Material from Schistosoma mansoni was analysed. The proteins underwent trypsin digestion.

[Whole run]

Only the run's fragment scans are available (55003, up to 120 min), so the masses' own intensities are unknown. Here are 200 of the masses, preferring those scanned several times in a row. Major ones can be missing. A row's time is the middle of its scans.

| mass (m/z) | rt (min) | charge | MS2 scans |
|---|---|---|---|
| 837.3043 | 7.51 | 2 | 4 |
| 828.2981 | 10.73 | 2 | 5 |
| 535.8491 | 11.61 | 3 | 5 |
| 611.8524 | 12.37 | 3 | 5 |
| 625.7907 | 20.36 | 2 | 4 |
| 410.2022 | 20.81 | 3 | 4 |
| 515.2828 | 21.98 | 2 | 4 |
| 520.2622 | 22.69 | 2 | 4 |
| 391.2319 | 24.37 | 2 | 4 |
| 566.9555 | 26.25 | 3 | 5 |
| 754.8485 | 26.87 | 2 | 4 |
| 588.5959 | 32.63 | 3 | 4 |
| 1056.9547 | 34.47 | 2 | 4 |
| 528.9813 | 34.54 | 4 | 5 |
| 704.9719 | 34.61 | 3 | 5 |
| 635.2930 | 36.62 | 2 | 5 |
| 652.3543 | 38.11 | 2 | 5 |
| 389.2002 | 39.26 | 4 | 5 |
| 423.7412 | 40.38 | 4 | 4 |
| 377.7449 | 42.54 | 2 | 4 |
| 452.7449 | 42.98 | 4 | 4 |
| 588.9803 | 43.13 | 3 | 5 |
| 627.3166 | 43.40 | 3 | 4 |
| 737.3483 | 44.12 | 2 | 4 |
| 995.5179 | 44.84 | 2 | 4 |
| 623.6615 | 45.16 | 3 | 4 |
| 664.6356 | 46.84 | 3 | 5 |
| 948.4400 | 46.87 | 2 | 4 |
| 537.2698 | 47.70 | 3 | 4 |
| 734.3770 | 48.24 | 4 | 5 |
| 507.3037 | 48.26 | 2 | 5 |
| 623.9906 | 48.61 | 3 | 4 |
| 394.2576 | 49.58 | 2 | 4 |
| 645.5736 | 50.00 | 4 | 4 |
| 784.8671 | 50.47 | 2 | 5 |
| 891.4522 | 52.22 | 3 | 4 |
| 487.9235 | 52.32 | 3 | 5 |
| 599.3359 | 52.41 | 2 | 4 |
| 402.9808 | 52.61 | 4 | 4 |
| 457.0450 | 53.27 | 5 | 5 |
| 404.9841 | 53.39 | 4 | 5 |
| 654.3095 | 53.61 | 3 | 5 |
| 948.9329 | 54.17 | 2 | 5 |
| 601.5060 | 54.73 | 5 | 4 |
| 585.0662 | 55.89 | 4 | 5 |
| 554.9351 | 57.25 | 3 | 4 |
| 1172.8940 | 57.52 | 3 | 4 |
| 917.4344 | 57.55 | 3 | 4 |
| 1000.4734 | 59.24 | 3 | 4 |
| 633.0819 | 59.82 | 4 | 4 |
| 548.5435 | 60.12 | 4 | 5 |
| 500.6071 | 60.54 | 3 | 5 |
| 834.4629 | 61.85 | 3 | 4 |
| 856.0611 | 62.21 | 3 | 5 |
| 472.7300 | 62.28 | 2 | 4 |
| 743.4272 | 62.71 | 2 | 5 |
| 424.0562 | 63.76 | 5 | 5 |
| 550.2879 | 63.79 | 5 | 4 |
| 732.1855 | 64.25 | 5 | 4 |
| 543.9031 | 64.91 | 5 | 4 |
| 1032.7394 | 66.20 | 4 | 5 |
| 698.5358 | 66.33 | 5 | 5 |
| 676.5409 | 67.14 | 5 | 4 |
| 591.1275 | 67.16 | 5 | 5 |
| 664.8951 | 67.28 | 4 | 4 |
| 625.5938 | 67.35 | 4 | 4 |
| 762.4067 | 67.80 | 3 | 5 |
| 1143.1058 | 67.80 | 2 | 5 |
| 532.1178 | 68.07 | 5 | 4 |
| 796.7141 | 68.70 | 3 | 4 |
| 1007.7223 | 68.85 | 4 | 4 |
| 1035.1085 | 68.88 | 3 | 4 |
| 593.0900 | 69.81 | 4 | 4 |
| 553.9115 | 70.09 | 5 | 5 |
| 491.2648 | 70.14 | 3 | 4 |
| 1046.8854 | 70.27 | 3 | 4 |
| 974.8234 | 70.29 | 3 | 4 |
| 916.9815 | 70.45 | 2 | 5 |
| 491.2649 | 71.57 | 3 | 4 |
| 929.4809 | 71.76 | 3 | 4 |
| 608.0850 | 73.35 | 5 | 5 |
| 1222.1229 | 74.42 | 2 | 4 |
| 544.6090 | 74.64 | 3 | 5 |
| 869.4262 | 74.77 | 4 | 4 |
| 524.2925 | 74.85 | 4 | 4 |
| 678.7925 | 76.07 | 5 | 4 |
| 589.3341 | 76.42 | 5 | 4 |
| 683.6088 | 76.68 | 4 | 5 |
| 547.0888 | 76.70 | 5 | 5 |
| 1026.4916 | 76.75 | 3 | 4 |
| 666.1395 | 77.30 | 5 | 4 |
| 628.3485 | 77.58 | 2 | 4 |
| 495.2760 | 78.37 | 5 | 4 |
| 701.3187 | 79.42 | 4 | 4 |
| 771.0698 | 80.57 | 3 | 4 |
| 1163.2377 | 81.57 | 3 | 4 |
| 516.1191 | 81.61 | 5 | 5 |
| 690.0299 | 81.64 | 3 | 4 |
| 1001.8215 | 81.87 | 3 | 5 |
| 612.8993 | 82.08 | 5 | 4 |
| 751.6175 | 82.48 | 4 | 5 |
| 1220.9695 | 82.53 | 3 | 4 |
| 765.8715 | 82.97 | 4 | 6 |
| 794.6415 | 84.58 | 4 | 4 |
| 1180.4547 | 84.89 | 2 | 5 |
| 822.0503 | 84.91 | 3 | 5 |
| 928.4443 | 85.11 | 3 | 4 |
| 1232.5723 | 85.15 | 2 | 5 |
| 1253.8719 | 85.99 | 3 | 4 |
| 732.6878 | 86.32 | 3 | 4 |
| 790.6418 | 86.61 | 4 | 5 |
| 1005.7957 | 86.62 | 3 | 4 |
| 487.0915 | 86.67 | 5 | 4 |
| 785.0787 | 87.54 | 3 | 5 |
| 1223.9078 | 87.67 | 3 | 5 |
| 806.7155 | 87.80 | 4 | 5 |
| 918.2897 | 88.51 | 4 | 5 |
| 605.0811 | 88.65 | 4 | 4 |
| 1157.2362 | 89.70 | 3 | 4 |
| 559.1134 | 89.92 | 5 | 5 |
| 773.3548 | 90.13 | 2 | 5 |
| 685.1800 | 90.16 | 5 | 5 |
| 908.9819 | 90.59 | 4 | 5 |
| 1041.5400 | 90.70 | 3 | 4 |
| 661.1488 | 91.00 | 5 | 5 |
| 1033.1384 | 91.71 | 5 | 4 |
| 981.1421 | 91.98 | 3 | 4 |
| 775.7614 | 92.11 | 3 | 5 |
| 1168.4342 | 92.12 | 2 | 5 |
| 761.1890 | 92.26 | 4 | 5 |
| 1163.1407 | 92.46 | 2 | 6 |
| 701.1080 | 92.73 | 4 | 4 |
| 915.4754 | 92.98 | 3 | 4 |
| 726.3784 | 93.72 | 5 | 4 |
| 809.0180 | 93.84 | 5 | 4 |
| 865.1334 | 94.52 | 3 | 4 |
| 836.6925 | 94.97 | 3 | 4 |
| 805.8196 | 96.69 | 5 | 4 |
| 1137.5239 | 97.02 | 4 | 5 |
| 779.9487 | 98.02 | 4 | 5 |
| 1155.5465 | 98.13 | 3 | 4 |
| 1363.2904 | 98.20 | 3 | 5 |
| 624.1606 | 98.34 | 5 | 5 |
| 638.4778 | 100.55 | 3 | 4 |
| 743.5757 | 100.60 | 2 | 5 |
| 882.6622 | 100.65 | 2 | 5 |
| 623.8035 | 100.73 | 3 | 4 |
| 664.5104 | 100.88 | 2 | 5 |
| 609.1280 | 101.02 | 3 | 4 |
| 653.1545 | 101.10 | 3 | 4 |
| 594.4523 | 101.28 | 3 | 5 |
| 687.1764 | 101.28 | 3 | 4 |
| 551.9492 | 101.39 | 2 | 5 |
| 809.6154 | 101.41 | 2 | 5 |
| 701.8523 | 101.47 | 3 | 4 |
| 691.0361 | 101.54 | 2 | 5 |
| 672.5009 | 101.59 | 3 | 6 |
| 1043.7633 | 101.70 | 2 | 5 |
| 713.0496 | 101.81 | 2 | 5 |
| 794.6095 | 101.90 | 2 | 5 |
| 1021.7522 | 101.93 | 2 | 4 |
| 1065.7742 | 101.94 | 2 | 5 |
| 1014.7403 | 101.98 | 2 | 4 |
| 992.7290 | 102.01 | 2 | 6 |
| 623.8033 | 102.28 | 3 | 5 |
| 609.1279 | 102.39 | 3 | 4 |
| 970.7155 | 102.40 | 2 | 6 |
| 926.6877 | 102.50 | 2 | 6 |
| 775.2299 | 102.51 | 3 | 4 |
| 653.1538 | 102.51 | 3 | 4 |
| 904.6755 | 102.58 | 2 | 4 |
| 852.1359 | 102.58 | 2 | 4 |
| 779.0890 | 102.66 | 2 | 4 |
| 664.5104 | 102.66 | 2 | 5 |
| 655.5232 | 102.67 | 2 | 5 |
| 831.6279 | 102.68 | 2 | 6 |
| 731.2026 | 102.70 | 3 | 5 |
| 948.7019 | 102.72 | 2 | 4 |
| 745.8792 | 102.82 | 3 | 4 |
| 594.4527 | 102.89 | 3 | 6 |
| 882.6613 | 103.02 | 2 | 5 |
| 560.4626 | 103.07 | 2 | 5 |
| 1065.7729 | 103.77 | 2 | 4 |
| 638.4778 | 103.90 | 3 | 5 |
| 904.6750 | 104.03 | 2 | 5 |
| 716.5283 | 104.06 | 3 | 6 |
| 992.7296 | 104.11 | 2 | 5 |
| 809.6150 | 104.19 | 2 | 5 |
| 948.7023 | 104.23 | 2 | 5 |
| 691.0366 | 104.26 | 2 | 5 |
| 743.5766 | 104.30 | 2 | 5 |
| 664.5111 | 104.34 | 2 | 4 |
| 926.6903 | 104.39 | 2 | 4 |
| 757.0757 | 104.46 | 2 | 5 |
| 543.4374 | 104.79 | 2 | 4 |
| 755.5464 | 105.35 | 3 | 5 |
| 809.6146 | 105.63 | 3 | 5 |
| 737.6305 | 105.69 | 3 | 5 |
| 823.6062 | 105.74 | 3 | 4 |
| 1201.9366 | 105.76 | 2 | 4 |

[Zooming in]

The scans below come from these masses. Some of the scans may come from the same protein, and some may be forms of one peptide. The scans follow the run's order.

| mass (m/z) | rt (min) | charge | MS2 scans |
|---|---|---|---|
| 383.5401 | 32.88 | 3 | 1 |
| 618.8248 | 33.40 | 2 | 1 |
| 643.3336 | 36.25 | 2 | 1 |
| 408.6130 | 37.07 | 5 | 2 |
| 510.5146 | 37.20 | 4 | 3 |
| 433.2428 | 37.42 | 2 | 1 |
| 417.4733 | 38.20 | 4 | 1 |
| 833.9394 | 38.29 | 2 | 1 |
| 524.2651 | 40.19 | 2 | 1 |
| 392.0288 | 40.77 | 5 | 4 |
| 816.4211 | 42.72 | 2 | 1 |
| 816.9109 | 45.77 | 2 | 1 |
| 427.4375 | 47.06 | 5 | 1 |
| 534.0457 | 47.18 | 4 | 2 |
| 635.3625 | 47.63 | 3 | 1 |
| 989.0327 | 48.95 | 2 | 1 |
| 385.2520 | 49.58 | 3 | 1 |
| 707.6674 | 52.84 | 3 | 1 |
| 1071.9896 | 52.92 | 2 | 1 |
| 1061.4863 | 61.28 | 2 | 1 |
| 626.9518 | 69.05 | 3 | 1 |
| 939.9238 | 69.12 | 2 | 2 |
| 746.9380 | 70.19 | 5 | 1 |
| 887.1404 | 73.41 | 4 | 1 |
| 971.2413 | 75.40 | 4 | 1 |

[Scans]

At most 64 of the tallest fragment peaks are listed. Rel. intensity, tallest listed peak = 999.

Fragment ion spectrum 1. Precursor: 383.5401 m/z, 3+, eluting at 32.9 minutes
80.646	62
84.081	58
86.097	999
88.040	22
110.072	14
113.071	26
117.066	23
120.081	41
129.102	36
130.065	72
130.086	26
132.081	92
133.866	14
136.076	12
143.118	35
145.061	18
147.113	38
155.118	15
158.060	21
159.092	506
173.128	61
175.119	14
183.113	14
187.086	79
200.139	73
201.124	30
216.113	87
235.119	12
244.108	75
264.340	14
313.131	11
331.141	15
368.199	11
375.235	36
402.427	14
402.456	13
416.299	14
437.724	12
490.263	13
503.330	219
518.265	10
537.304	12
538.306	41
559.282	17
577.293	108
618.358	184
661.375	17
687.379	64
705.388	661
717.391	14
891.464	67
Putative peptide: ISGWSDSLRK, 0.99
Ions assigned: 147.113 y1, 416.299 y3, 503.330 y4, 618.358 y5, 705.388 y6, 891.464 y7, 518.265 y9++, 201.124 b2, 129.102 y1-H2O, 130.086 y1-NH3, 200.139 y3-NH3++, 687.379 y6-H2O, 437.724 y7-NH3++, 183.113 b2-H2O, 173.128 a2, 117.066 int(SG-CO), 145.061 int(SG), 216.113 int(GW-CO), 244.108 int(GW), 313.131 int(SGW-H2O), 331.141 int(SGW), 84.081 immonium K-NH3, 86.097 immonium L/I, 88.040 immonium D, 159.092 immonium W

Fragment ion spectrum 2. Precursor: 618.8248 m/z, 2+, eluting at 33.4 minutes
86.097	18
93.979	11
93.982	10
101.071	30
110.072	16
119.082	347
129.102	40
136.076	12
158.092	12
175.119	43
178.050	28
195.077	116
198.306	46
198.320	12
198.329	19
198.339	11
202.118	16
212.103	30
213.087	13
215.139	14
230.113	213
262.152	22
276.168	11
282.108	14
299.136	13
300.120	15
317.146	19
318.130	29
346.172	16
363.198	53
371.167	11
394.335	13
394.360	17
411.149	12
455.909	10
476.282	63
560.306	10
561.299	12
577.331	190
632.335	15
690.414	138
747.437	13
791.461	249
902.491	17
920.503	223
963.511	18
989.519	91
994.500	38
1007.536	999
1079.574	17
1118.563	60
Putative peptide: TQSETLTLTSR, 0.99
Ions assigned: 175.119 y1, 262.152 y2, 363.198 y3, 476.282 y4, 577.331 y5, 690.414 y6, 791.461 y7, 920.503 y8, 1007.536 y9, 230.113 b2, 317.146 b3, 158.092 y1-NH3, 346.172 y3-NH3, 560.306 y5-NH3, 902.491 y8-H2O, 989.519 y9-H2O, 1118.563 y10-NH3, 212.103 b2-H2O, 213.087 b2-NH3, 299.136 b3-H2O, 300.120 b3-NH3, 202.118 a2, 215.139 int(TL), 318.130 int(SET), 86.097 immonium L/I, 101.071 immonium Q

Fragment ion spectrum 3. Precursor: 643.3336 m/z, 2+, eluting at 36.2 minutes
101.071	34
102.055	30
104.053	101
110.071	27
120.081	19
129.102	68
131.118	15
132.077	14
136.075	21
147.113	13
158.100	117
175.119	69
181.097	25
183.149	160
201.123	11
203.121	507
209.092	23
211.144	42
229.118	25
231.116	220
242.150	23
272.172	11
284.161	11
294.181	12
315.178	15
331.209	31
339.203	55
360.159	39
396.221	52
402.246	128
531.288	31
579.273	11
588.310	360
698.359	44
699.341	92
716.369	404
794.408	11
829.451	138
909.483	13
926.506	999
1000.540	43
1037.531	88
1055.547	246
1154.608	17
Putative peptide: MVEPIQGEAGVR, 0.99
Ions assigned: 175.119 y1, 331.209 y3, 402.246 y4, 531.288 y5, 588.310 y6, 716.369 y7, 829.451 y8, 926.506 y9, 1055.547 y10, 1154.608 y11, 231.116 b2, 360.159 b3, 698.359 b6, 699.341 y7-NH3, 909.483 y9-NH3, 1037.531 y10-H2O, 203.121 a2, 183.149 int(PI-CO), 201.123 int(VE-CO), 211.144 int(PI), 229.118 int(VE), 242.150 int(IQ), 339.203 int(PIQ), 396.221 int(PIQG), 101.071 immonium Q, 102.055 immonium E, 104.053 immonium M

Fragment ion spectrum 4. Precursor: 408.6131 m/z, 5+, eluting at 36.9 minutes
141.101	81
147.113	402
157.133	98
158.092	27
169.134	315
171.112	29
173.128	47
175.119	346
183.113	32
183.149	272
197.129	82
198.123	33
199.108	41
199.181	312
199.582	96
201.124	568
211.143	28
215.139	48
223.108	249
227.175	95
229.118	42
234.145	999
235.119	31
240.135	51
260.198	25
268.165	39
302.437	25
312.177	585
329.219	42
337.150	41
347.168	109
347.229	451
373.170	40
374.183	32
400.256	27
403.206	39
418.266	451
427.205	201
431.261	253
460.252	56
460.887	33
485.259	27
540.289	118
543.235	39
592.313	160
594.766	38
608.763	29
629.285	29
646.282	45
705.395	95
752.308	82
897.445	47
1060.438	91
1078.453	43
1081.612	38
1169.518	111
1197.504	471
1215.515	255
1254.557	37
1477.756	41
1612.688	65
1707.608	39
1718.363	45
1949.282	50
Putative peptide: EDKYGAHNYHPLPVALSK, 0.90
Ions assigned: 147.113 y1, 234.145 y2, 347.229 y3, 418.266 y4, 373.170 b3, 1078.453 b9, 1215.515 b10, 329.219 y3-H2O, 400.256 y4-H2O, 201.124 y4-NH3++, 646.282 b6-H2O, 1197.504 b10-H2O, 169.134 int(PV-CO), 171.112 int(VA), 183.149 int(PL-CO), 197.129 int(PV), 211.143 int(PL), 235.119 int(HP), 268.165 int(PVA)

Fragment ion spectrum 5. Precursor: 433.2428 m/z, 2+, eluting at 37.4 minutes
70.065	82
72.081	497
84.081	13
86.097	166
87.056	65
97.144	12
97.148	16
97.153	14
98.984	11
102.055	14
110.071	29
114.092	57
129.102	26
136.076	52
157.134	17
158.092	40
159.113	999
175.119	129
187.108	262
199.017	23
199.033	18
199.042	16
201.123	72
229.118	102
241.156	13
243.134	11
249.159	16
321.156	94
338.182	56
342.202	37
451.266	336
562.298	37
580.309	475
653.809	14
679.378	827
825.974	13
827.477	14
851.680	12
Putative peptide: SVVELYR, 0.99
Ions assigned: 175.119 y1, 338.182 y2, 451.266 y3, 580.309 y4, 679.378 y5, 187.108 b2, 158.092 y1-NH3, 321.156 y2-NH3, 562.298 y4-H2O, 159.113 a2, 201.123 int(VE-CO), 229.118 int(VE), 243.134 int(EL), 342.202 int(VEL), 72.081 immonium V, 86.097 immonium L/I, 102.055 immonium E, 136.076 immonium Y

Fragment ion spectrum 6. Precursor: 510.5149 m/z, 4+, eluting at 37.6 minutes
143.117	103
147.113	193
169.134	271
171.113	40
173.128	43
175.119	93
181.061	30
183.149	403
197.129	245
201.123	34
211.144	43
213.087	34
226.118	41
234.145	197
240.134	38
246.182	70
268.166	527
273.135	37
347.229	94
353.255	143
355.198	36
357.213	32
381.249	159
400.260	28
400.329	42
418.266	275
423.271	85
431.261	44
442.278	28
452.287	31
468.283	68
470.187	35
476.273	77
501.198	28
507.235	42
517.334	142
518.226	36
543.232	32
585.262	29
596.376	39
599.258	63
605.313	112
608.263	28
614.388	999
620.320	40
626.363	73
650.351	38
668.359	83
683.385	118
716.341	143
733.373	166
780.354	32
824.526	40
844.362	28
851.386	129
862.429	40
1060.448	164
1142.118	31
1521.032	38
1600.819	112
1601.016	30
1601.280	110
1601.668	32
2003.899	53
Same neutral mass as scan 4, at another charge. Recurring here: scan 4's y1, y2, y3 and y4.
Putative peptide: EDKYGAHNYHPLPVALSK, 0.90
Ions assigned: 147.113 y1, 234.145 y2, 347.229 y3, 418.266 y4, 517.334 y5, 614.388 y6, 824.526 y8, 608.263 b10++, 400.260 y4-H2O, 201.123 y4-NH3++, 596.376 y6-H2O, 518.226 b4-H2O, 1060.448 b9-H2O, 599.258 b10-H2O++, 268.166 int(PVA), 381.249 int(LPVA), 468.283 int(PVALS)

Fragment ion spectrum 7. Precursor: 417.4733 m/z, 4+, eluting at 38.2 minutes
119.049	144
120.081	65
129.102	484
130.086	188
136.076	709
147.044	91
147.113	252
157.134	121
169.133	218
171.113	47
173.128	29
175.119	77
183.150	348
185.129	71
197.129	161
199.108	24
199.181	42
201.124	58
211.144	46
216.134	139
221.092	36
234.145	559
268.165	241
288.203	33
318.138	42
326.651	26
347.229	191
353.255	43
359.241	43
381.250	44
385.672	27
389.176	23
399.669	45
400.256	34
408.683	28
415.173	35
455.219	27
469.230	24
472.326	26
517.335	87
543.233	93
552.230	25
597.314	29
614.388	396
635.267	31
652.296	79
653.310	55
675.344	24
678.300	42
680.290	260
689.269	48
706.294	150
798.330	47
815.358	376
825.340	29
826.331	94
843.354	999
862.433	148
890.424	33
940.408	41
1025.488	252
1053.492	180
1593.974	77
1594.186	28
Compared with scan 4, the neutral mass is about 372.17 Da lighter. Recurring here: scan 4's y1, y2 and y3. Moved by the same mass: scan 4's b9 to 706.294 (b6 here), b10 to 843.354 (b7 here).
Putative peptide: YGAHNYHPLPVALSK, 0.99
Ions assigned: 147.113 y1, 234.145 y2, 347.229 y3, 517.335 y5, 614.388 y6, 221.092 b2, 543.233 b5, 706.294 b6, 843.354 b7, 940.408 b8, 1053.492 b9, 129.102 y1-H2O, 130.086 y1-NH3, 216.134 y2-H2O, 400.256 y4-H2O, 201.124 y4-NH3++, 689.269 b6-NH3, 825.340 b7-H2O, 826.331 b7-NH3, 678.300 a6, 815.358 a7, 157.134 int(AL-CO), 169.133 int(PV-CO), 171.113 int(VA), 183.150 int(PL-CO), 185.129 int(AL), 197.129 int(PV), 211.144 int(PL), 268.165 int(PVA), 381.250 int(LPVA), 415.173 int(HNY), 552.230 int(HNYH), 136.076 immonium Y

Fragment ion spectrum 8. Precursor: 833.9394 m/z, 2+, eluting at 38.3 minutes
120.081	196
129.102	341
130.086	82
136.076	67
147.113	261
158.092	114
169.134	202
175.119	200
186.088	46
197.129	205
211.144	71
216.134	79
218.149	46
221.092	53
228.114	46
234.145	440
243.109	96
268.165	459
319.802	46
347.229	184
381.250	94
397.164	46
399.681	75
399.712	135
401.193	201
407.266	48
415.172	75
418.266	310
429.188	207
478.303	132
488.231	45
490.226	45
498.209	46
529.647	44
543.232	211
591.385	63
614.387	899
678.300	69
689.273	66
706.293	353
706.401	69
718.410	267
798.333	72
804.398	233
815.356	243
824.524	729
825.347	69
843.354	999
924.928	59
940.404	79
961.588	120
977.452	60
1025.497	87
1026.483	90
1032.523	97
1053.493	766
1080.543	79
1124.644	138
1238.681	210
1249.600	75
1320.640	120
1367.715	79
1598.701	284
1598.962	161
The same neutral mass as scan 7, in a different charge state and at about the same time. Shared peaks include scan 7's b6, b7, b8, b9, y1, y2, y3 and y6.
Putative peptide: YGAHNYHPLPVALSK, 0.99
Ions assigned: 147.113 y1, 234.145 y2, 347.229 y3, 418.266 y4, 614.387 y6, 824.524 y8, 961.588 y9, 1124.644 y10, 1238.681 y11, 221.092 b2, 429.188 b4, 543.232 b5, 706.293 b6, 843.354 b7, 940.404 b8, 1053.493 b9, 1249.600 b11, 1320.640 b12, 129.102 y1-H2O, 130.086 y1-NH3, 216.134 y2-H2O, 689.273 b6-NH3, 825.347 b7-H2O, 401.193 a4, 678.300 a6, 815.356 a7, 1025.497 a9, 169.134 int(PV-CO), 197.129 int(PV), 211.144 int(PL), 268.165 int(PVA), 381.250 int(LPVA), 407.266 int(PLPV), 415.172 int(HNY), 478.303 int(PLPVA), 591.385 int(PLPVAL), 136.076 immonium Y

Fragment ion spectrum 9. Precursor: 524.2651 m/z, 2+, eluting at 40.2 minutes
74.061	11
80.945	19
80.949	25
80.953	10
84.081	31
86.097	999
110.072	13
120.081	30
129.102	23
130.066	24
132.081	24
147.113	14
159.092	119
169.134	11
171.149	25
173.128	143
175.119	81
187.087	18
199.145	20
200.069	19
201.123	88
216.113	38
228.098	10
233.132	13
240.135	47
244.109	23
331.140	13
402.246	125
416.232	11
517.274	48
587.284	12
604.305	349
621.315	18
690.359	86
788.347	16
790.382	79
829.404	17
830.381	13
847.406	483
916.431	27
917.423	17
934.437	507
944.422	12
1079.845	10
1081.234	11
Putative peptide: ISGWSDNLR, 0.99
Ions assigned: 175.119 y1, 402.246 y3, 517.274 y4, 604.305 y5, 790.382 y6, 847.406 y7, 934.437 y8, 201.123 b2, 587.284 y5-NH3, 830.381 y7-NH3, 916.431 y8-H2O, 240.135 b3-H2O, 173.128 a2, 216.113 int(GW-CO), 244.109 int(GW), 331.140 int(SGW), 86.097 immonium L/I, 159.092 immonium W

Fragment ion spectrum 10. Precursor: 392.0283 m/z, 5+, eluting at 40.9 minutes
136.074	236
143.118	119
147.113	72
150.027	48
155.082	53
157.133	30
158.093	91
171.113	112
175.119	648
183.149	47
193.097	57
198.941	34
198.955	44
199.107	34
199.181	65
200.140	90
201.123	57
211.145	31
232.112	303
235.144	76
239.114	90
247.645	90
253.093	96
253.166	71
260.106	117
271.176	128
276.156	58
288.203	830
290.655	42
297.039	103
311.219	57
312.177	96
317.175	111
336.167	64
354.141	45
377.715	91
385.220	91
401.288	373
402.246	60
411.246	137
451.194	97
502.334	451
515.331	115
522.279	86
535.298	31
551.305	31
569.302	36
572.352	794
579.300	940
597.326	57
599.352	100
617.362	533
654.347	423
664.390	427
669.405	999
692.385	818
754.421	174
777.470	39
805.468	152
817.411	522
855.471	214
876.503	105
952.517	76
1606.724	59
Putative peptide: LRDHGLLAKPTHDTIIR, 0.99
Ions assigned: 175.119 y1, 288.203 y2, 401.288 y3, 502.334 y4, 617.362 y5, 754.421 y6, 377.715 y6++, 855.471 y7, 952.517 y8, 385.220 b3, 522.279 b4, 579.300 b5, 692.385 b6, 805.468 b7, 876.503 b8, 158.093 y1-NH3, 271.176 y2-NH3, 599.352 y5-H2O, 253.166 b2-NH3, 551.305 a5, 664.390 a6, 777.470 a7, 143.118 int(GL-CO), 171.113 int(GL), 199.107 int(PT), 200.140 int(AK), 239.114 int(TH), 253.093 int(DH), 336.167 int(PTH), 354.141 int(THD), 451.194 int(PTHD)
Likely also present: IPGINIR, 2+, precursor 391.75. Ions: 211.145 b2, 402.246 y3, 515.331 y4, 572.352 y5, 669.405 y6

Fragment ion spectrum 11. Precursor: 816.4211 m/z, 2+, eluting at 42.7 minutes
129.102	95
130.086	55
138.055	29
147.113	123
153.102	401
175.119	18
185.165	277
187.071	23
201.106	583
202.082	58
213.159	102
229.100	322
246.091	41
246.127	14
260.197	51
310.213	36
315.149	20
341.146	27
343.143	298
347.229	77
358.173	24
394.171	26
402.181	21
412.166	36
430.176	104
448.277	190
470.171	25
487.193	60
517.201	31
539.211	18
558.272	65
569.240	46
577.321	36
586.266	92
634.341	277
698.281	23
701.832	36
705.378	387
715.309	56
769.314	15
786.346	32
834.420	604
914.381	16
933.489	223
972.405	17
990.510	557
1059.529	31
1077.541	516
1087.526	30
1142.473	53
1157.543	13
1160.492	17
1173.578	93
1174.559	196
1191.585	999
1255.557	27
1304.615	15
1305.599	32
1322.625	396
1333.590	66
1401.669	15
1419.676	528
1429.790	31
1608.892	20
Putative peptide: VLPMNSGVEAGETSIK, 0.99
Ions assigned: 147.113 y1, 260.197 y2, 347.229 y3, 448.277 y4, 577.321 y5, 634.341 y6, 705.378 y7, 834.420 y8, 933.489 y9, 990.510 y10, 1077.541 y11, 1191.585 y12, 1322.625 y13, 1419.676 y14, 213.159 b2, 310.213 b3, 129.102 y1-H2O, 130.086 y1-NH3, 1059.529 y11-H2O, 1173.578 y12-H2O, 1174.559 y12-NH3, 1304.615 y13-H2O, 1305.599 y13-NH3, 1401.669 y14-H2O, 701.832 y14-NH3++, 185.165 a2, 187.071 int(GE), 201.106 int(PM-CO), 202.082 int(NS), 229.100 int(PM), 246.091 int(MN), 343.143 int(PMN), 358.173 int(NSGV), 430.176 int(PMNS), 487.193 int(PMNSG), 586.266 int(PMNSGV)

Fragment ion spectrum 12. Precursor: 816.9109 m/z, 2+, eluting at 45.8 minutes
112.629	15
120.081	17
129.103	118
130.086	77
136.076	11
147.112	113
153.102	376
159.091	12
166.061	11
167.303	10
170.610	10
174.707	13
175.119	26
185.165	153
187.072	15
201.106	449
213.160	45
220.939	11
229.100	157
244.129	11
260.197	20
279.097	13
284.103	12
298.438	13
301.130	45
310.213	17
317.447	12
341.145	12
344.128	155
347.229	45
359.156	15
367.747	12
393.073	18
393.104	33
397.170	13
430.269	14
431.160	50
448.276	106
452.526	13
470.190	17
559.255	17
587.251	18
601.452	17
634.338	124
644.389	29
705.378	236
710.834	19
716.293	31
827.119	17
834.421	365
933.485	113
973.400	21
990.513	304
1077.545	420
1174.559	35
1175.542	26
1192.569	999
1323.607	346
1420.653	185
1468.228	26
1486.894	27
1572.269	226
Relative to scan 11, this peptide measures about 0.98 Da heavier. Recurring here: scan 11's y3, y4, y6, y7, y8, y9, y10 and y11. Shifted by that mass: scan 11's y12 to 1192.569, y13 to 1323.607, y14 to 1420.653.
Putative peptide: VLPMN(deam)SGVEAGETSIK, 0.99
Ions assigned: 147.112 y1, 260.197 y2, 347.229 y3, 448.276 y4, 634.338 y6, 705.378 y7, 834.421 y8, 933.485 y9, 990.513 y10, 1077.545 y11, 1192.569 y12, 1323.607 y13, 1420.653 y14, 710.834 y14++, 213.160 b2, 310.213 b3, 129.103 y1-H2O, 130.086 y1-NH3, 430.269 y4-H2O, 1174.559 y12-H2O, 1175.542 y12-NH3, 185.165 a2, 187.072 int(GE), 201.106 int(PM-CO), 229.100 int(PM), 244.129 int(SGV), 344.128 int(PMN(deam)), 359.156 int(N(deam)SGV), 431.160 int(PMN(deam)S), 587.251 int(PMN(deam)SGV)

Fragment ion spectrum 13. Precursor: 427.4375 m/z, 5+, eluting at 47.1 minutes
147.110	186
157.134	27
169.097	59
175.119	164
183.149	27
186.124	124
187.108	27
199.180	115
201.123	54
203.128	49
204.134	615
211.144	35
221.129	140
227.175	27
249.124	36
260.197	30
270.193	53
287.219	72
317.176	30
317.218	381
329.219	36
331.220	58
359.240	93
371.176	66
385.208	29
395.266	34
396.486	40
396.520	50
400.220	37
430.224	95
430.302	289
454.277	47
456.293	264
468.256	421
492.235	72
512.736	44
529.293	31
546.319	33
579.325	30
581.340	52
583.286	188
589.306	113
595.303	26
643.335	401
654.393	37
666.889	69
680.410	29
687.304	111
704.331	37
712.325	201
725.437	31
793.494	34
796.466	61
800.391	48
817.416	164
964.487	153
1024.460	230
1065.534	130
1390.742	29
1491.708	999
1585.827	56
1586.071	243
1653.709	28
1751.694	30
Putative peptide: RLC(cam)VNHEDVRPDIVLLGK, 0.99
Ions assigned: 147.110 y1, 204.134 y2, 317.218 y3, 430.302 y4, 270.193 b2, 430.224 b3, 529.293 b4, 643.335 b5, 1024.460 b8, 512.736 b8++, 1491.708 b12, 186.124 y2-H2O, 187.108 y2-NH3, 199.180 int(LL-CO), 227.175 int(LL), 468.256 int(DVRP)

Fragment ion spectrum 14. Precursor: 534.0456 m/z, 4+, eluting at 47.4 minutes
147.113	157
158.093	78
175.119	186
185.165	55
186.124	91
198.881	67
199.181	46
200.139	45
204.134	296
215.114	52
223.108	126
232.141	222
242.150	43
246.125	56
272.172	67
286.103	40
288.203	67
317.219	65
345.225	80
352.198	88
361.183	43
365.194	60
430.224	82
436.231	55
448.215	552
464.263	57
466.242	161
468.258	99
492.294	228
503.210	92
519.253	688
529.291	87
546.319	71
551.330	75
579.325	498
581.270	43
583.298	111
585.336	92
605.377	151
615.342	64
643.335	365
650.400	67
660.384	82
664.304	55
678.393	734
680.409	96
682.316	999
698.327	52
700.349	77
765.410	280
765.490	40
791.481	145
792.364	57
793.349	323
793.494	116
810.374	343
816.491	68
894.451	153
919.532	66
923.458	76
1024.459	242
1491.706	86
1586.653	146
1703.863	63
Same neutral mass as scan 13, at another charge and at about the same time. Shared peaks include scan 13's b3, b4, b5, b8, b12, y1, y2 and y3.
Putative peptide: RLC(cam)VNHEDVRPDIVLLGK, 0.90
Ions assigned: 147.113 y1, 204.134 y2, 317.219 y3, 430.224 b3, 529.291 b4, 643.335 b5, 1024.459 b8, 1491.706 b12, 1703.863 b14, 186.124 y2-H2O, 615.342 a5

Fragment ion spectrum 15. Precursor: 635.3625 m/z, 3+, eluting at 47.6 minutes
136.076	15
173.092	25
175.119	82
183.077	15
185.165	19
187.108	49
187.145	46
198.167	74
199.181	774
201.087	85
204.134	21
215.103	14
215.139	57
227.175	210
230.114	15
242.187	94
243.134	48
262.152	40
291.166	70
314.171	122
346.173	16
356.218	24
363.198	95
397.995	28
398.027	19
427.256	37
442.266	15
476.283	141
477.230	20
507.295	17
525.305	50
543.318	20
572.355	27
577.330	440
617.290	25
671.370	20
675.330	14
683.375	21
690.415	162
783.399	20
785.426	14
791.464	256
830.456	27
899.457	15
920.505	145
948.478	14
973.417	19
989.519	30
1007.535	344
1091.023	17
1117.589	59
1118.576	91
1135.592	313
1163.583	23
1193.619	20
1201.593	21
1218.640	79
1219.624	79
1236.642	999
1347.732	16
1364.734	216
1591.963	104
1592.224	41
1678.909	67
Relative to scan 2, the neutral mass is about 667.43 Da heavier. Shared peaks include scan 2's y2, y3, y4, y5, y6, y7, y8 and y9.
Putative peptide: IIEALKTQSETLTLTSR, 0.99
Ions assigned: 175.119 y1, 262.152 y2, 363.198 y3, 476.283 y4, 577.330 y5, 690.415 y6, 791.464 y7, 920.505 y8, 1007.535 y9, 1135.592 y10, 1236.642 y11, 1364.734 y12, 227.175 b2, 356.218 b3, 427.256 b4, 346.173 y3-NH3, 989.519 y9-H2O, 1117.589 y10-H2O, 1118.576 y10-NH3, 1218.640 y11-H2O, 1219.624 y11-NH3, 830.456 y15-H2O++, 199.181 a2, 173.092 int(EA-CO), 183.077 int(EA-H2O), 187.145 int(TL-CO), 201.087 int(EA), 215.139 int(TL), 230.114 int(TQ), 242.187 int(LK), 243.134 int(IE), 314.171 int(IEA), 442.266 int(EALK)

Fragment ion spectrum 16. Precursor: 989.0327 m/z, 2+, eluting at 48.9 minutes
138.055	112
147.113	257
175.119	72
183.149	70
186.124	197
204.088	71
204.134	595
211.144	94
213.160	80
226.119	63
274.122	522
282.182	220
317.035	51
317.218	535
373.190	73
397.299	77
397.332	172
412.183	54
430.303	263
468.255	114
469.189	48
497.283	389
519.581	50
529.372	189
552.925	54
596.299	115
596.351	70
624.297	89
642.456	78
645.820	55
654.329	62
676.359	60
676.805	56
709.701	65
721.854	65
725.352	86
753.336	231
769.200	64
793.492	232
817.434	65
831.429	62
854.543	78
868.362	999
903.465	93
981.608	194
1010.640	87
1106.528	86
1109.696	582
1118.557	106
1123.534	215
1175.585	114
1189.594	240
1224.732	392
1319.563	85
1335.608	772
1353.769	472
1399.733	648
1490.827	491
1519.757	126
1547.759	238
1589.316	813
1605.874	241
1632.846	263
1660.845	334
Relative to scan 13, this peptide measures about 156.10 Da lighter. Shared peaks include scan 13's y1, y2, y3 and y4. Shifted by that mass: that scan's b3 to 274.122 (b2 here), b4 to 373.190 (b3 here), b8 to 868.362 (b7 here), b12 to 1335.608 (b11 here).
Putative peptide: LC(cam)VNHEDVRPDIVLLGK, 0.99
Ions assigned: 147.113 y1, 204.134 y2, 317.218 y3, 430.303 y4, 529.372 y5, 642.456 y6, 854.543 y8, 1010.640 y9, 1109.696 y10, 1224.732 y11, 1353.769 y12, 1490.827 y13, 274.122 b2, 373.190 b3, 624.297 b5, 753.336 b6, 868.362 b7, 1123.534 b9, 1335.608 b11, 1547.759 b13, 1660.845 b14, 186.124 y2-H2O, 596.299 a5, 1632.846 a14, 213.160 int(IV), 468.255 int(DVRP)
Likely also present: YSPQGENC(cam)SGNNPYPIAQSSGYVPGAPR, 3+, precursor 989.79. Ions: 175.119 y1, 497.283 y5, 596.351 y6, 903.465 y9, 1118.557 y11, 1189.594 y12, 1399.733 y14

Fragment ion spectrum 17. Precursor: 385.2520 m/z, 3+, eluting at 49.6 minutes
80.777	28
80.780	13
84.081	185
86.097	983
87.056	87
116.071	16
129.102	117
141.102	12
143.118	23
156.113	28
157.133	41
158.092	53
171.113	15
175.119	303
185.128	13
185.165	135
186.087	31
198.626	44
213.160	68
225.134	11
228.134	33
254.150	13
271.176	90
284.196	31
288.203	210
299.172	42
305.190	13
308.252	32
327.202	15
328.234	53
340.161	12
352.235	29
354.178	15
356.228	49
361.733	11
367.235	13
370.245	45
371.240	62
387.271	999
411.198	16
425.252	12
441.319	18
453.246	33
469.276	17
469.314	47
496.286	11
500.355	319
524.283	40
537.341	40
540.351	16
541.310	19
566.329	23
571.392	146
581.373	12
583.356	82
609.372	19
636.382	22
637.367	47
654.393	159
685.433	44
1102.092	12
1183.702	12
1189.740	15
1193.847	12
Putative peptide: GKGLLNAIVIR, 0.98
Ions assigned: 175.119 y1, 288.203 y2, 387.271 y3, 500.355 y4, 571.392 y5, 685.433 y6, 356.228 b4, 469.314 b5, 583.356 b6, 654.393 b7, 158.092 y1-NH3, 271.176 y2-NH3, 370.245 y3-NH3, 540.351 y10-NH3++, 225.134 b3-H2O, 566.329 b6-NH3, 636.382 b7-H2O, 637.367 b7-NH3, 328.234 a4, 441.319 a5, 143.118 int(GL-CO), 157.133 int(AI-CO), 171.113 int(GL), 185.128 int(AI), 185.165 int(IV-CO), 186.087 int(NA), 213.160 int(IV), 228.134 int(LN), 284.196 int(GLL), 299.172 int(LNA), 84.081 immonium K-NH3, 86.097 immonium L/I, 87.056 immonium N

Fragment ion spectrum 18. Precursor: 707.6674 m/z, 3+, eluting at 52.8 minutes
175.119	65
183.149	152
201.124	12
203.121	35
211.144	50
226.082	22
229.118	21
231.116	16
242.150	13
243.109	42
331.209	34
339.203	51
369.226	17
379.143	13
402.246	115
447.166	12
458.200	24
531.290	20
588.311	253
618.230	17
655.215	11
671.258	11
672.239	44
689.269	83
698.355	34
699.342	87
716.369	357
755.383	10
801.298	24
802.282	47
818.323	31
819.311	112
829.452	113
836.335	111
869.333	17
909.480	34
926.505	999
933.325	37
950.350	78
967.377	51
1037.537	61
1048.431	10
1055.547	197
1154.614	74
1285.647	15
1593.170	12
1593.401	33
Compared with scan 3, this peptide measures about 835.33 Da heavier. Shared peaks include scan 3's y4, y5, y6, y7, y8, y9, y10 and y11.
Putative peptide: NQNTC(cam)AFMVEPIQGEAGVR, 0.99
Ions assigned: 175.119 y1, 331.209 y3, 402.246 y4, 531.290 y5, 588.311 y6, 716.369 y7, 829.452 y8, 926.505 y9, 1055.547 y10, 1154.614 y11, 1285.647 y12, 243.109 b2, 458.200 b4, 618.230 b5, 689.269 b6, 836.335 b7, 967.377 b8, 698.355 y7-H2O, 699.342 y7-NH3, 909.480 y9-NH3, 1037.537 y10-H2O, 226.082 b2-NH3, 671.258 b6-H2O, 672.239 b6-NH3, 818.323 b7-H2O, 819.311 b7-NH3, 950.350 b8-NH3, 1048.431 b9-H2O, 183.149 int(PI-CO), 201.124 int(VE-CO), 203.121 int(MV-CO), 211.144 int(PI), 229.118 int(VE), 231.116 int(MV), 242.150 int(IQ), 339.203 int(PIQ), 379.143 int(C(cam)AF), 447.166 int(NTC(cam)A)

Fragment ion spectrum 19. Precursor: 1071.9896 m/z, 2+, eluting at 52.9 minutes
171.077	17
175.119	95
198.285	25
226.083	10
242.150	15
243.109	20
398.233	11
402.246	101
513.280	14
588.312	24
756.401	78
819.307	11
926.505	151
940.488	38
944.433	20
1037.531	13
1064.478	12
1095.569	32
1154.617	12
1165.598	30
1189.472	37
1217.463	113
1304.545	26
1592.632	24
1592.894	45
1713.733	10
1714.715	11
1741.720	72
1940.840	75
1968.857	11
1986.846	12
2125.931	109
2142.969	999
Putative peptide: NQNTC(cam)AFMVEPIQGEAGVR + a sodium ion in place of a proton (+21.982 Da) (site open), 0.40; other, 0.60
Ions assigned: 175.119 y1, 402.246 y4, 588.312 y6, 926.505 y9, 243.109 b2, 1217.463 b10, 1741.720 b15, 1968.857 b18, 513.280 y5-H2O, 226.083 b2-NH3, 819.307 b7-NH3, 1189.472 a10, 1713.733 a15, 2142.969 p

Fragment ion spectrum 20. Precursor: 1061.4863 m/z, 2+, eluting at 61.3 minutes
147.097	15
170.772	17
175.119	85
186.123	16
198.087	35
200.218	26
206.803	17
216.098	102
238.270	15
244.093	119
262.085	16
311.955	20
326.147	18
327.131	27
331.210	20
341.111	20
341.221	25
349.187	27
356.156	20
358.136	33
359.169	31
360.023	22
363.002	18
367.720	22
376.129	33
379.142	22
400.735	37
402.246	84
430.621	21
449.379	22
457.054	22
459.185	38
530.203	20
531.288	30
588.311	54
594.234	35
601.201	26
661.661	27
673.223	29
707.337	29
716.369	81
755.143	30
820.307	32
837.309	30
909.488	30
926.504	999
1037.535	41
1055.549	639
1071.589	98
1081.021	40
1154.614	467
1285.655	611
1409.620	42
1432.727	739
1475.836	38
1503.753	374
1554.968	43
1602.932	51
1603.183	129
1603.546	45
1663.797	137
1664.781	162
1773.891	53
Against scan 18, the neutral mass is about 0.98 Da heavier. The peaks in common include that scan's y4, y5, y6, y7, y9, y10, y11 and y12. Moved by the same mass: scan 18's b2 to 244.093, b4 to 459.185.
Putative peptide: NQ(deam)NTC(cam)AFMVEPIQGEAGVR, 0.55; N(deam)QNTC(cam)AFMVEPIQGEAGVR, 0.40
These differ only in where the modification sits.
Ions assigned under the best match: 175.119 y1, 331.210 y3, 402.246 y4, 531.288 y5, 588.311 y6, 716.369 y7, 926.504 y9, 1055.549 y10, 1154.614 y11, 1285.655 y12, 1432.727 y13, 1503.753 y14, 1663.797 y15, 244.093 b2, 358.136 b3, 459.185 b4, 909.488 y9-NH3, 1037.535 y10-H2O, 341.111 b3-NH3, 601.201 b5-H2O, 673.223 b6-NH3, 216.098 a2, 262.085 int(TC(cam)), 376.129 int(NTC(cam)), 379.142 int(C(cam)AF)

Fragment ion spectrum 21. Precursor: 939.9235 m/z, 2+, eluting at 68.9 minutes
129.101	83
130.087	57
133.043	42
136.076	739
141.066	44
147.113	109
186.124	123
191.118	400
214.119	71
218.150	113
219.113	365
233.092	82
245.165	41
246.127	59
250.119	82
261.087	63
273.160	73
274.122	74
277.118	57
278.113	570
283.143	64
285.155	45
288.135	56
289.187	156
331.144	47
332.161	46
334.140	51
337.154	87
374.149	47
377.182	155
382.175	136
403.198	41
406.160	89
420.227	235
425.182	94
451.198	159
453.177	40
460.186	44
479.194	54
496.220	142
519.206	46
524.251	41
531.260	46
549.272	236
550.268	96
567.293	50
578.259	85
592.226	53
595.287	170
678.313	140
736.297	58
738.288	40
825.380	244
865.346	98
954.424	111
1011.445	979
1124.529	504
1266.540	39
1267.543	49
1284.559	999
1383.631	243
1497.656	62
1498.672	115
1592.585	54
Putative peptide: AFYNVC(cam)LGEFEEMAAK, 0.99
Ions assigned: 147.113 y1, 218.150 y2, 289.187 y3, 420.227 y4, 549.272 y5, 678.313 y6, 825.380 y7, 954.424 y8, 1011.445 y9, 1124.529 y10, 1284.559 y11, 1383.631 y12, 219.113 b2, 382.175 b3, 496.220 b4, 595.287 b5, 129.101 y1-H2O, 130.087 y1-NH3, 403.198 y4-NH3, 531.260 y5-H2O, 1266.540 y11-H2O, 1267.543 y11-NH3, 479.194 b4-NH3, 578.259 b5-NH3, 738.288 b6-NH3, 191.118 a2, 567.293 a5, 186.124 int(NV-CO), 214.119 int(NV), 246.127 int(C(cam)L-CO), 250.119 int(YN-CO), 274.122 int(C(cam)L), 277.118 int(EF), 278.113 int(YN), 331.144 int(C(cam)LG), 334.140 int(GEF), 374.149 int(NVC(cam)), 377.182 int(YNV), 406.160 int(EFE), 425.182 int(FYN), 460.186 int(C(cam)LGE), 524.251 int(FYNV), 133.043 immonium C(cam), 136.076 immonium Y

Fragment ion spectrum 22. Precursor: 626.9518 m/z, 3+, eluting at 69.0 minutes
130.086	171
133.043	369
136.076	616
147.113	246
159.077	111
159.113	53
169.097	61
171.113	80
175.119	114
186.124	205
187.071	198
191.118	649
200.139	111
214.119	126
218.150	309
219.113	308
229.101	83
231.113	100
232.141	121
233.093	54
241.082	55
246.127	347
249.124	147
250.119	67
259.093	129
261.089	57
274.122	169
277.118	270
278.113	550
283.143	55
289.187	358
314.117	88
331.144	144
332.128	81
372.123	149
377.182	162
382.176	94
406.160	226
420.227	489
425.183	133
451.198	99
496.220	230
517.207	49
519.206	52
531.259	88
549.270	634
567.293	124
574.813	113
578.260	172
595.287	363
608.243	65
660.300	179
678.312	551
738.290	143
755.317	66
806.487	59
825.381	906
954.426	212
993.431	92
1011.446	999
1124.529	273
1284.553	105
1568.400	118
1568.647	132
The same neutral mass as scan 21, at another charge and at about the same time. Shared peaks include scan 21's y4, y5, y6, y7, y8, y9, y10 and y11.
Putative peptide: AFYNVC(cam)LGEFEEMAAK, 0.99
Ions assigned: 147.113 y1, 218.150 y2, 289.187 y3, 420.227 y4, 549.270 y5, 678.312 y6, 825.381 y7, 954.426 y8, 1011.446 y9, 1124.529 y10, 1284.553 y11, 219.113 b2, 382.176 b3, 496.220 b4, 595.287 b5, 755.317 b6, 130.086 y1-NH3, 200.139 y2-H2O, 531.259 y5-H2O, 660.300 y6-H2O, 331.144 y6-NH3++, 993.431 y9-H2O, 578.260 b5-NH3, 738.290 b6-NH3, 191.118 a2, 567.293 a5, 159.077 int(GE-CO), 171.113 int(LG), 186.124 int(NV-CO), 187.071 int(GE), 214.119 int(NV), 233.093 int(EM-CO), 241.082 int(EE-H2O), 246.127 int(C(cam)L-CO), 249.124 int(EF-CO), 250.119 int(YN-CO), 259.093 int(EE), 261.089 int(EM), 274.122 int(C(cam)L), 277.118 int(EF), 278.113 int(YN), 314.117 int(EMA-H2O), 332.128 int(EMA), 377.182 int(YNV), 406.160 int(EFE), 425.183 int(FYN), 133.043 immonium C(cam), 136.076 immonium Y

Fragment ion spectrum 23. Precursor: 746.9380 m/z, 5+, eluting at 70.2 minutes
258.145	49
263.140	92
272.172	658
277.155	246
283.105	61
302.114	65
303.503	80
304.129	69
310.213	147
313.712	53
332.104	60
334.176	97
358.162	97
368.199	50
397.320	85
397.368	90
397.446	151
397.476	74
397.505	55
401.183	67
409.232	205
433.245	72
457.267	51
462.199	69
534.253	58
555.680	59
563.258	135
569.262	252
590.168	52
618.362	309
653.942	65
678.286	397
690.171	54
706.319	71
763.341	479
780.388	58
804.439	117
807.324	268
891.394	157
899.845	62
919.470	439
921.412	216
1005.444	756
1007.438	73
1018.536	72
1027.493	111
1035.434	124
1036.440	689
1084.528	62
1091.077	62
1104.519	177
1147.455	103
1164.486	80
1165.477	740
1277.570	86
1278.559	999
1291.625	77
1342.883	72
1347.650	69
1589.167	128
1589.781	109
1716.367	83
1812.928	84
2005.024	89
Putative peptide: GKGIYVWDVEGNC(cam)YMDFLSAYSAVNQGHC(cam)HPR, 0.90
Ions assigned: 272.172 y2, 409.232 y3, 569.262 y4, 706.319 y5, 763.341 y6, 891.394 y7, 1005.444 y8, 1104.519 y9, 618.362 b6, 804.439 b7, 919.470 b8, 1018.536 b9, 1278.559 b22++, 258.145 int(SAV), 263.140 int(YV), 277.155 int(IY), 302.114 int(WD), 332.104 int(GNC(cam)), 334.176 int(GIY), 401.183 int(VWD), 433.245 int(GIYV)

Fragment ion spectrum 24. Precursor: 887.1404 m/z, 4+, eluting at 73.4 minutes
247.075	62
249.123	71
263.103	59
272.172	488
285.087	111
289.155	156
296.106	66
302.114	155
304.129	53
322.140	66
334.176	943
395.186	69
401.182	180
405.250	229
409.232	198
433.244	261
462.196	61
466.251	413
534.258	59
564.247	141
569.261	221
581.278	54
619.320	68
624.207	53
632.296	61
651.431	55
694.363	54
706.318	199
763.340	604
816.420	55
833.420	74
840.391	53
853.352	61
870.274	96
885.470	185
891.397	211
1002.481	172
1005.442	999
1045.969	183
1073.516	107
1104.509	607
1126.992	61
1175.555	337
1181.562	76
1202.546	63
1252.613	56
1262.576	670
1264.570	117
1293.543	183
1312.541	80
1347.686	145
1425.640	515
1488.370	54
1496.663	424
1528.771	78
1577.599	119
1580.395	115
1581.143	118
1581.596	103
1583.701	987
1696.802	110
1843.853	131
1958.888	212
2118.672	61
Against scan 23, the neutral mass is about 185.12 Da lighter. Recurring here: that scan's y2, y3, y4, y5, y6, y7, y8 and y9. Shifted by that mass: scan 23's b6 to 433.244 (b4 here), b7 to 619.320 (b5 here), b9 to 833.420 (b7 here).
Putative peptide: GIYVWDVEGNC(cam)YMDFLSAYSAVNQGHC(cam)HPR, 0.99
Ions assigned: 272.172 y2, 409.232 y3, 569.261 y4, 706.318 y5, 763.340 y6, 891.397 y7, 1005.442 y8, 1104.509 y9, 1175.555 y10, 1262.576 y11, 1425.640 y12, 1496.663 y13, 1583.701 y14, 1696.802 y15, 1843.853 y16, 1958.888 y17, 1126.992 y19++, 334.176 b3, 433.244 b4, 619.320 b5, 833.420 b7, 1293.543 b11, 840.391 y15-NH3++, 405.250 a4, 247.075 int(MD), 263.103 int(DF), 302.114 int(WD), 304.129 int(SAY-H2O), 322.140 int(SAY), 401.182 int(VWD), 564.247 int(YVWD)
Likely also present: TFFNIFTAAAGPGNADC(cam)VILDPHGR, 3+, precursor 887.77. Ions: 249.123 b2, 466.251 y4, 581.278 y5, 694.363 y6, 1181.562 y10, 1252.613 y11

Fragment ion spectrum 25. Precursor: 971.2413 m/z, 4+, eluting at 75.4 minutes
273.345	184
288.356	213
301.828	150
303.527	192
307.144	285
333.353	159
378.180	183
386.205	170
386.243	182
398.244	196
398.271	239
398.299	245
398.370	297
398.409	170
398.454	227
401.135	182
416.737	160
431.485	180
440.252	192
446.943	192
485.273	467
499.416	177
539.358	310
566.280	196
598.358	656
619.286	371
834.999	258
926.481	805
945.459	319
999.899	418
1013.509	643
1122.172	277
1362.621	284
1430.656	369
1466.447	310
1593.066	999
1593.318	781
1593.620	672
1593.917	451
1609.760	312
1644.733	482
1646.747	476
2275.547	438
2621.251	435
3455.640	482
Putative peptide: ALSGGVLPVSAVLADDSVMLTIQPGEHGSTYGGNPLAC(cam)K, 0.60; other, 0.40
Ions assigned: 307.144 y2, 378.180 y3, 1644.733 y16, 386.205 b5, 485.273 b6, 598.358 b7

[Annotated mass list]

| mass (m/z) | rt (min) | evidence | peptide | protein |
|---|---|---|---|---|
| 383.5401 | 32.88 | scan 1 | ISGWSDSLRK | a variant or close relative of Ornithine aminotransferase (A7UAX6) |
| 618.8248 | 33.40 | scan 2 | TQSETLTLTSR | Ornithine aminotransferase (A7UAX6) |
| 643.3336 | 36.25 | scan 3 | MVEPIQGEAGVR | Ornithine aminotransferase (A7UAX6) |
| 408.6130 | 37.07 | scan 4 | EDKYGAHNYHPLPVALSK | Ornithine aminotransferase (A7UAX6) |
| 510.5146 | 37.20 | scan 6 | EDKYGAHNYHPLPVALSK | Ornithine aminotransferase (A7UAX6) |
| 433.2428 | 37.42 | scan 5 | SVVELYR | Ornithine aminotransferase (A7UAX6) |
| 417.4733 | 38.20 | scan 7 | YGAHNYHPLPVALSK | Ornithine aminotransferase (A7UAX6) |
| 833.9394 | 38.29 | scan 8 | YGAHNYHPLPVALSK | Ornithine aminotransferase (A7UAX6) |
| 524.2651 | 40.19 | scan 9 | ISGWSDNLR | Ornithine aminotransferase (A7UAX6) |
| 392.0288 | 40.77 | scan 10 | LRDHGLLAKPTHDTIIR | Ornithine aminotransferase (A7UAX6) |
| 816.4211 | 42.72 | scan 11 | VLPMNSGVEAGETSIK | Ornithine aminotransferase (A7UAX6) |
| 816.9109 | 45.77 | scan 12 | VLPMN(deam)SGVEAGETSIK | Ornithine aminotransferase (A7UAX6) |
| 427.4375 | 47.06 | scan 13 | RLC(cam)VNHEDVRPDIVLLGK | Ornithine aminotransferase (A7UAX6) |
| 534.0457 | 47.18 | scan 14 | RLC(cam)VNHEDVRPDIVLLGK | Ornithine aminotransferase (A7UAX6) |
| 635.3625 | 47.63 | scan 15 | IIEALKTQSETLTLTSR | Ornithine aminotransferase (A7UAX6) |
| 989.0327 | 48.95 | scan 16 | LC(cam)VNHEDVRPDIVLLGK | Ornithine aminotransferase (A7UAX6) |
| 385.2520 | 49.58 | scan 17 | GKGLLNAIVIR | Ornithine aminotransferase (A7UAX6) |
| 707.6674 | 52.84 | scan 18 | NQNTC(cam)AFMVEPIQGEAGVR | Ornithine aminotransferase (A7UAX6) |
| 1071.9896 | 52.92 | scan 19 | NQNTC(cam)AFMVEPIQGEAGVR plus a sodium ion in place of a proton (+21.982 Da), site not determined (only a guess) | Ornithine aminotransferase (A7UAX6), if the peptide is right |
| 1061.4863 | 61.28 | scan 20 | NQ(deam)NTC(cam)AFMVEPIQGEAGVR (site uncertain) | Ornithine aminotransferase (A7UAX6) |
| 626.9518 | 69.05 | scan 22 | AFYNVC(cam)LGEFEEMAAK | Ornithine aminotransferase (A7UAX6) |
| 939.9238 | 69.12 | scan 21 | AFYNVC(cam)LGEFEEMAAK | Ornithine aminotransferase (A7UAX6) |
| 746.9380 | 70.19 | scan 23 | GKGIYVWDVEGNC(cam)YMDFLSAYSAVNQGHC(cam)HPR | Ornithine aminotransferase (A7UAX6) |
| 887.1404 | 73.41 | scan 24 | GIYVWDVEGNC(cam)YMDFLSAYSAVNQGHC(cam)HPR | Ornithine aminotransferase (A7UAX6) |
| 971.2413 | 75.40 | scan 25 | ALSGGVLPVSAVLADDSVMLTIQPGEHGSTYGGNPLAC(cam)K (uncertain) | Ornithine aminotransferase (A7UAX6), if the peptide is right |

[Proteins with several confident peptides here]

- Scans 1, 2, 3, 4, 5, 6, 7, 8, 9, 10, 11, 12, 13, 14, 15, 16, 17, 18, 20, 21, 22, 23 and 24: 17 peptides of Ornithine aminotransferase (A7UAX6) or of its close relatives. Scans 19 and 25 may belong here too.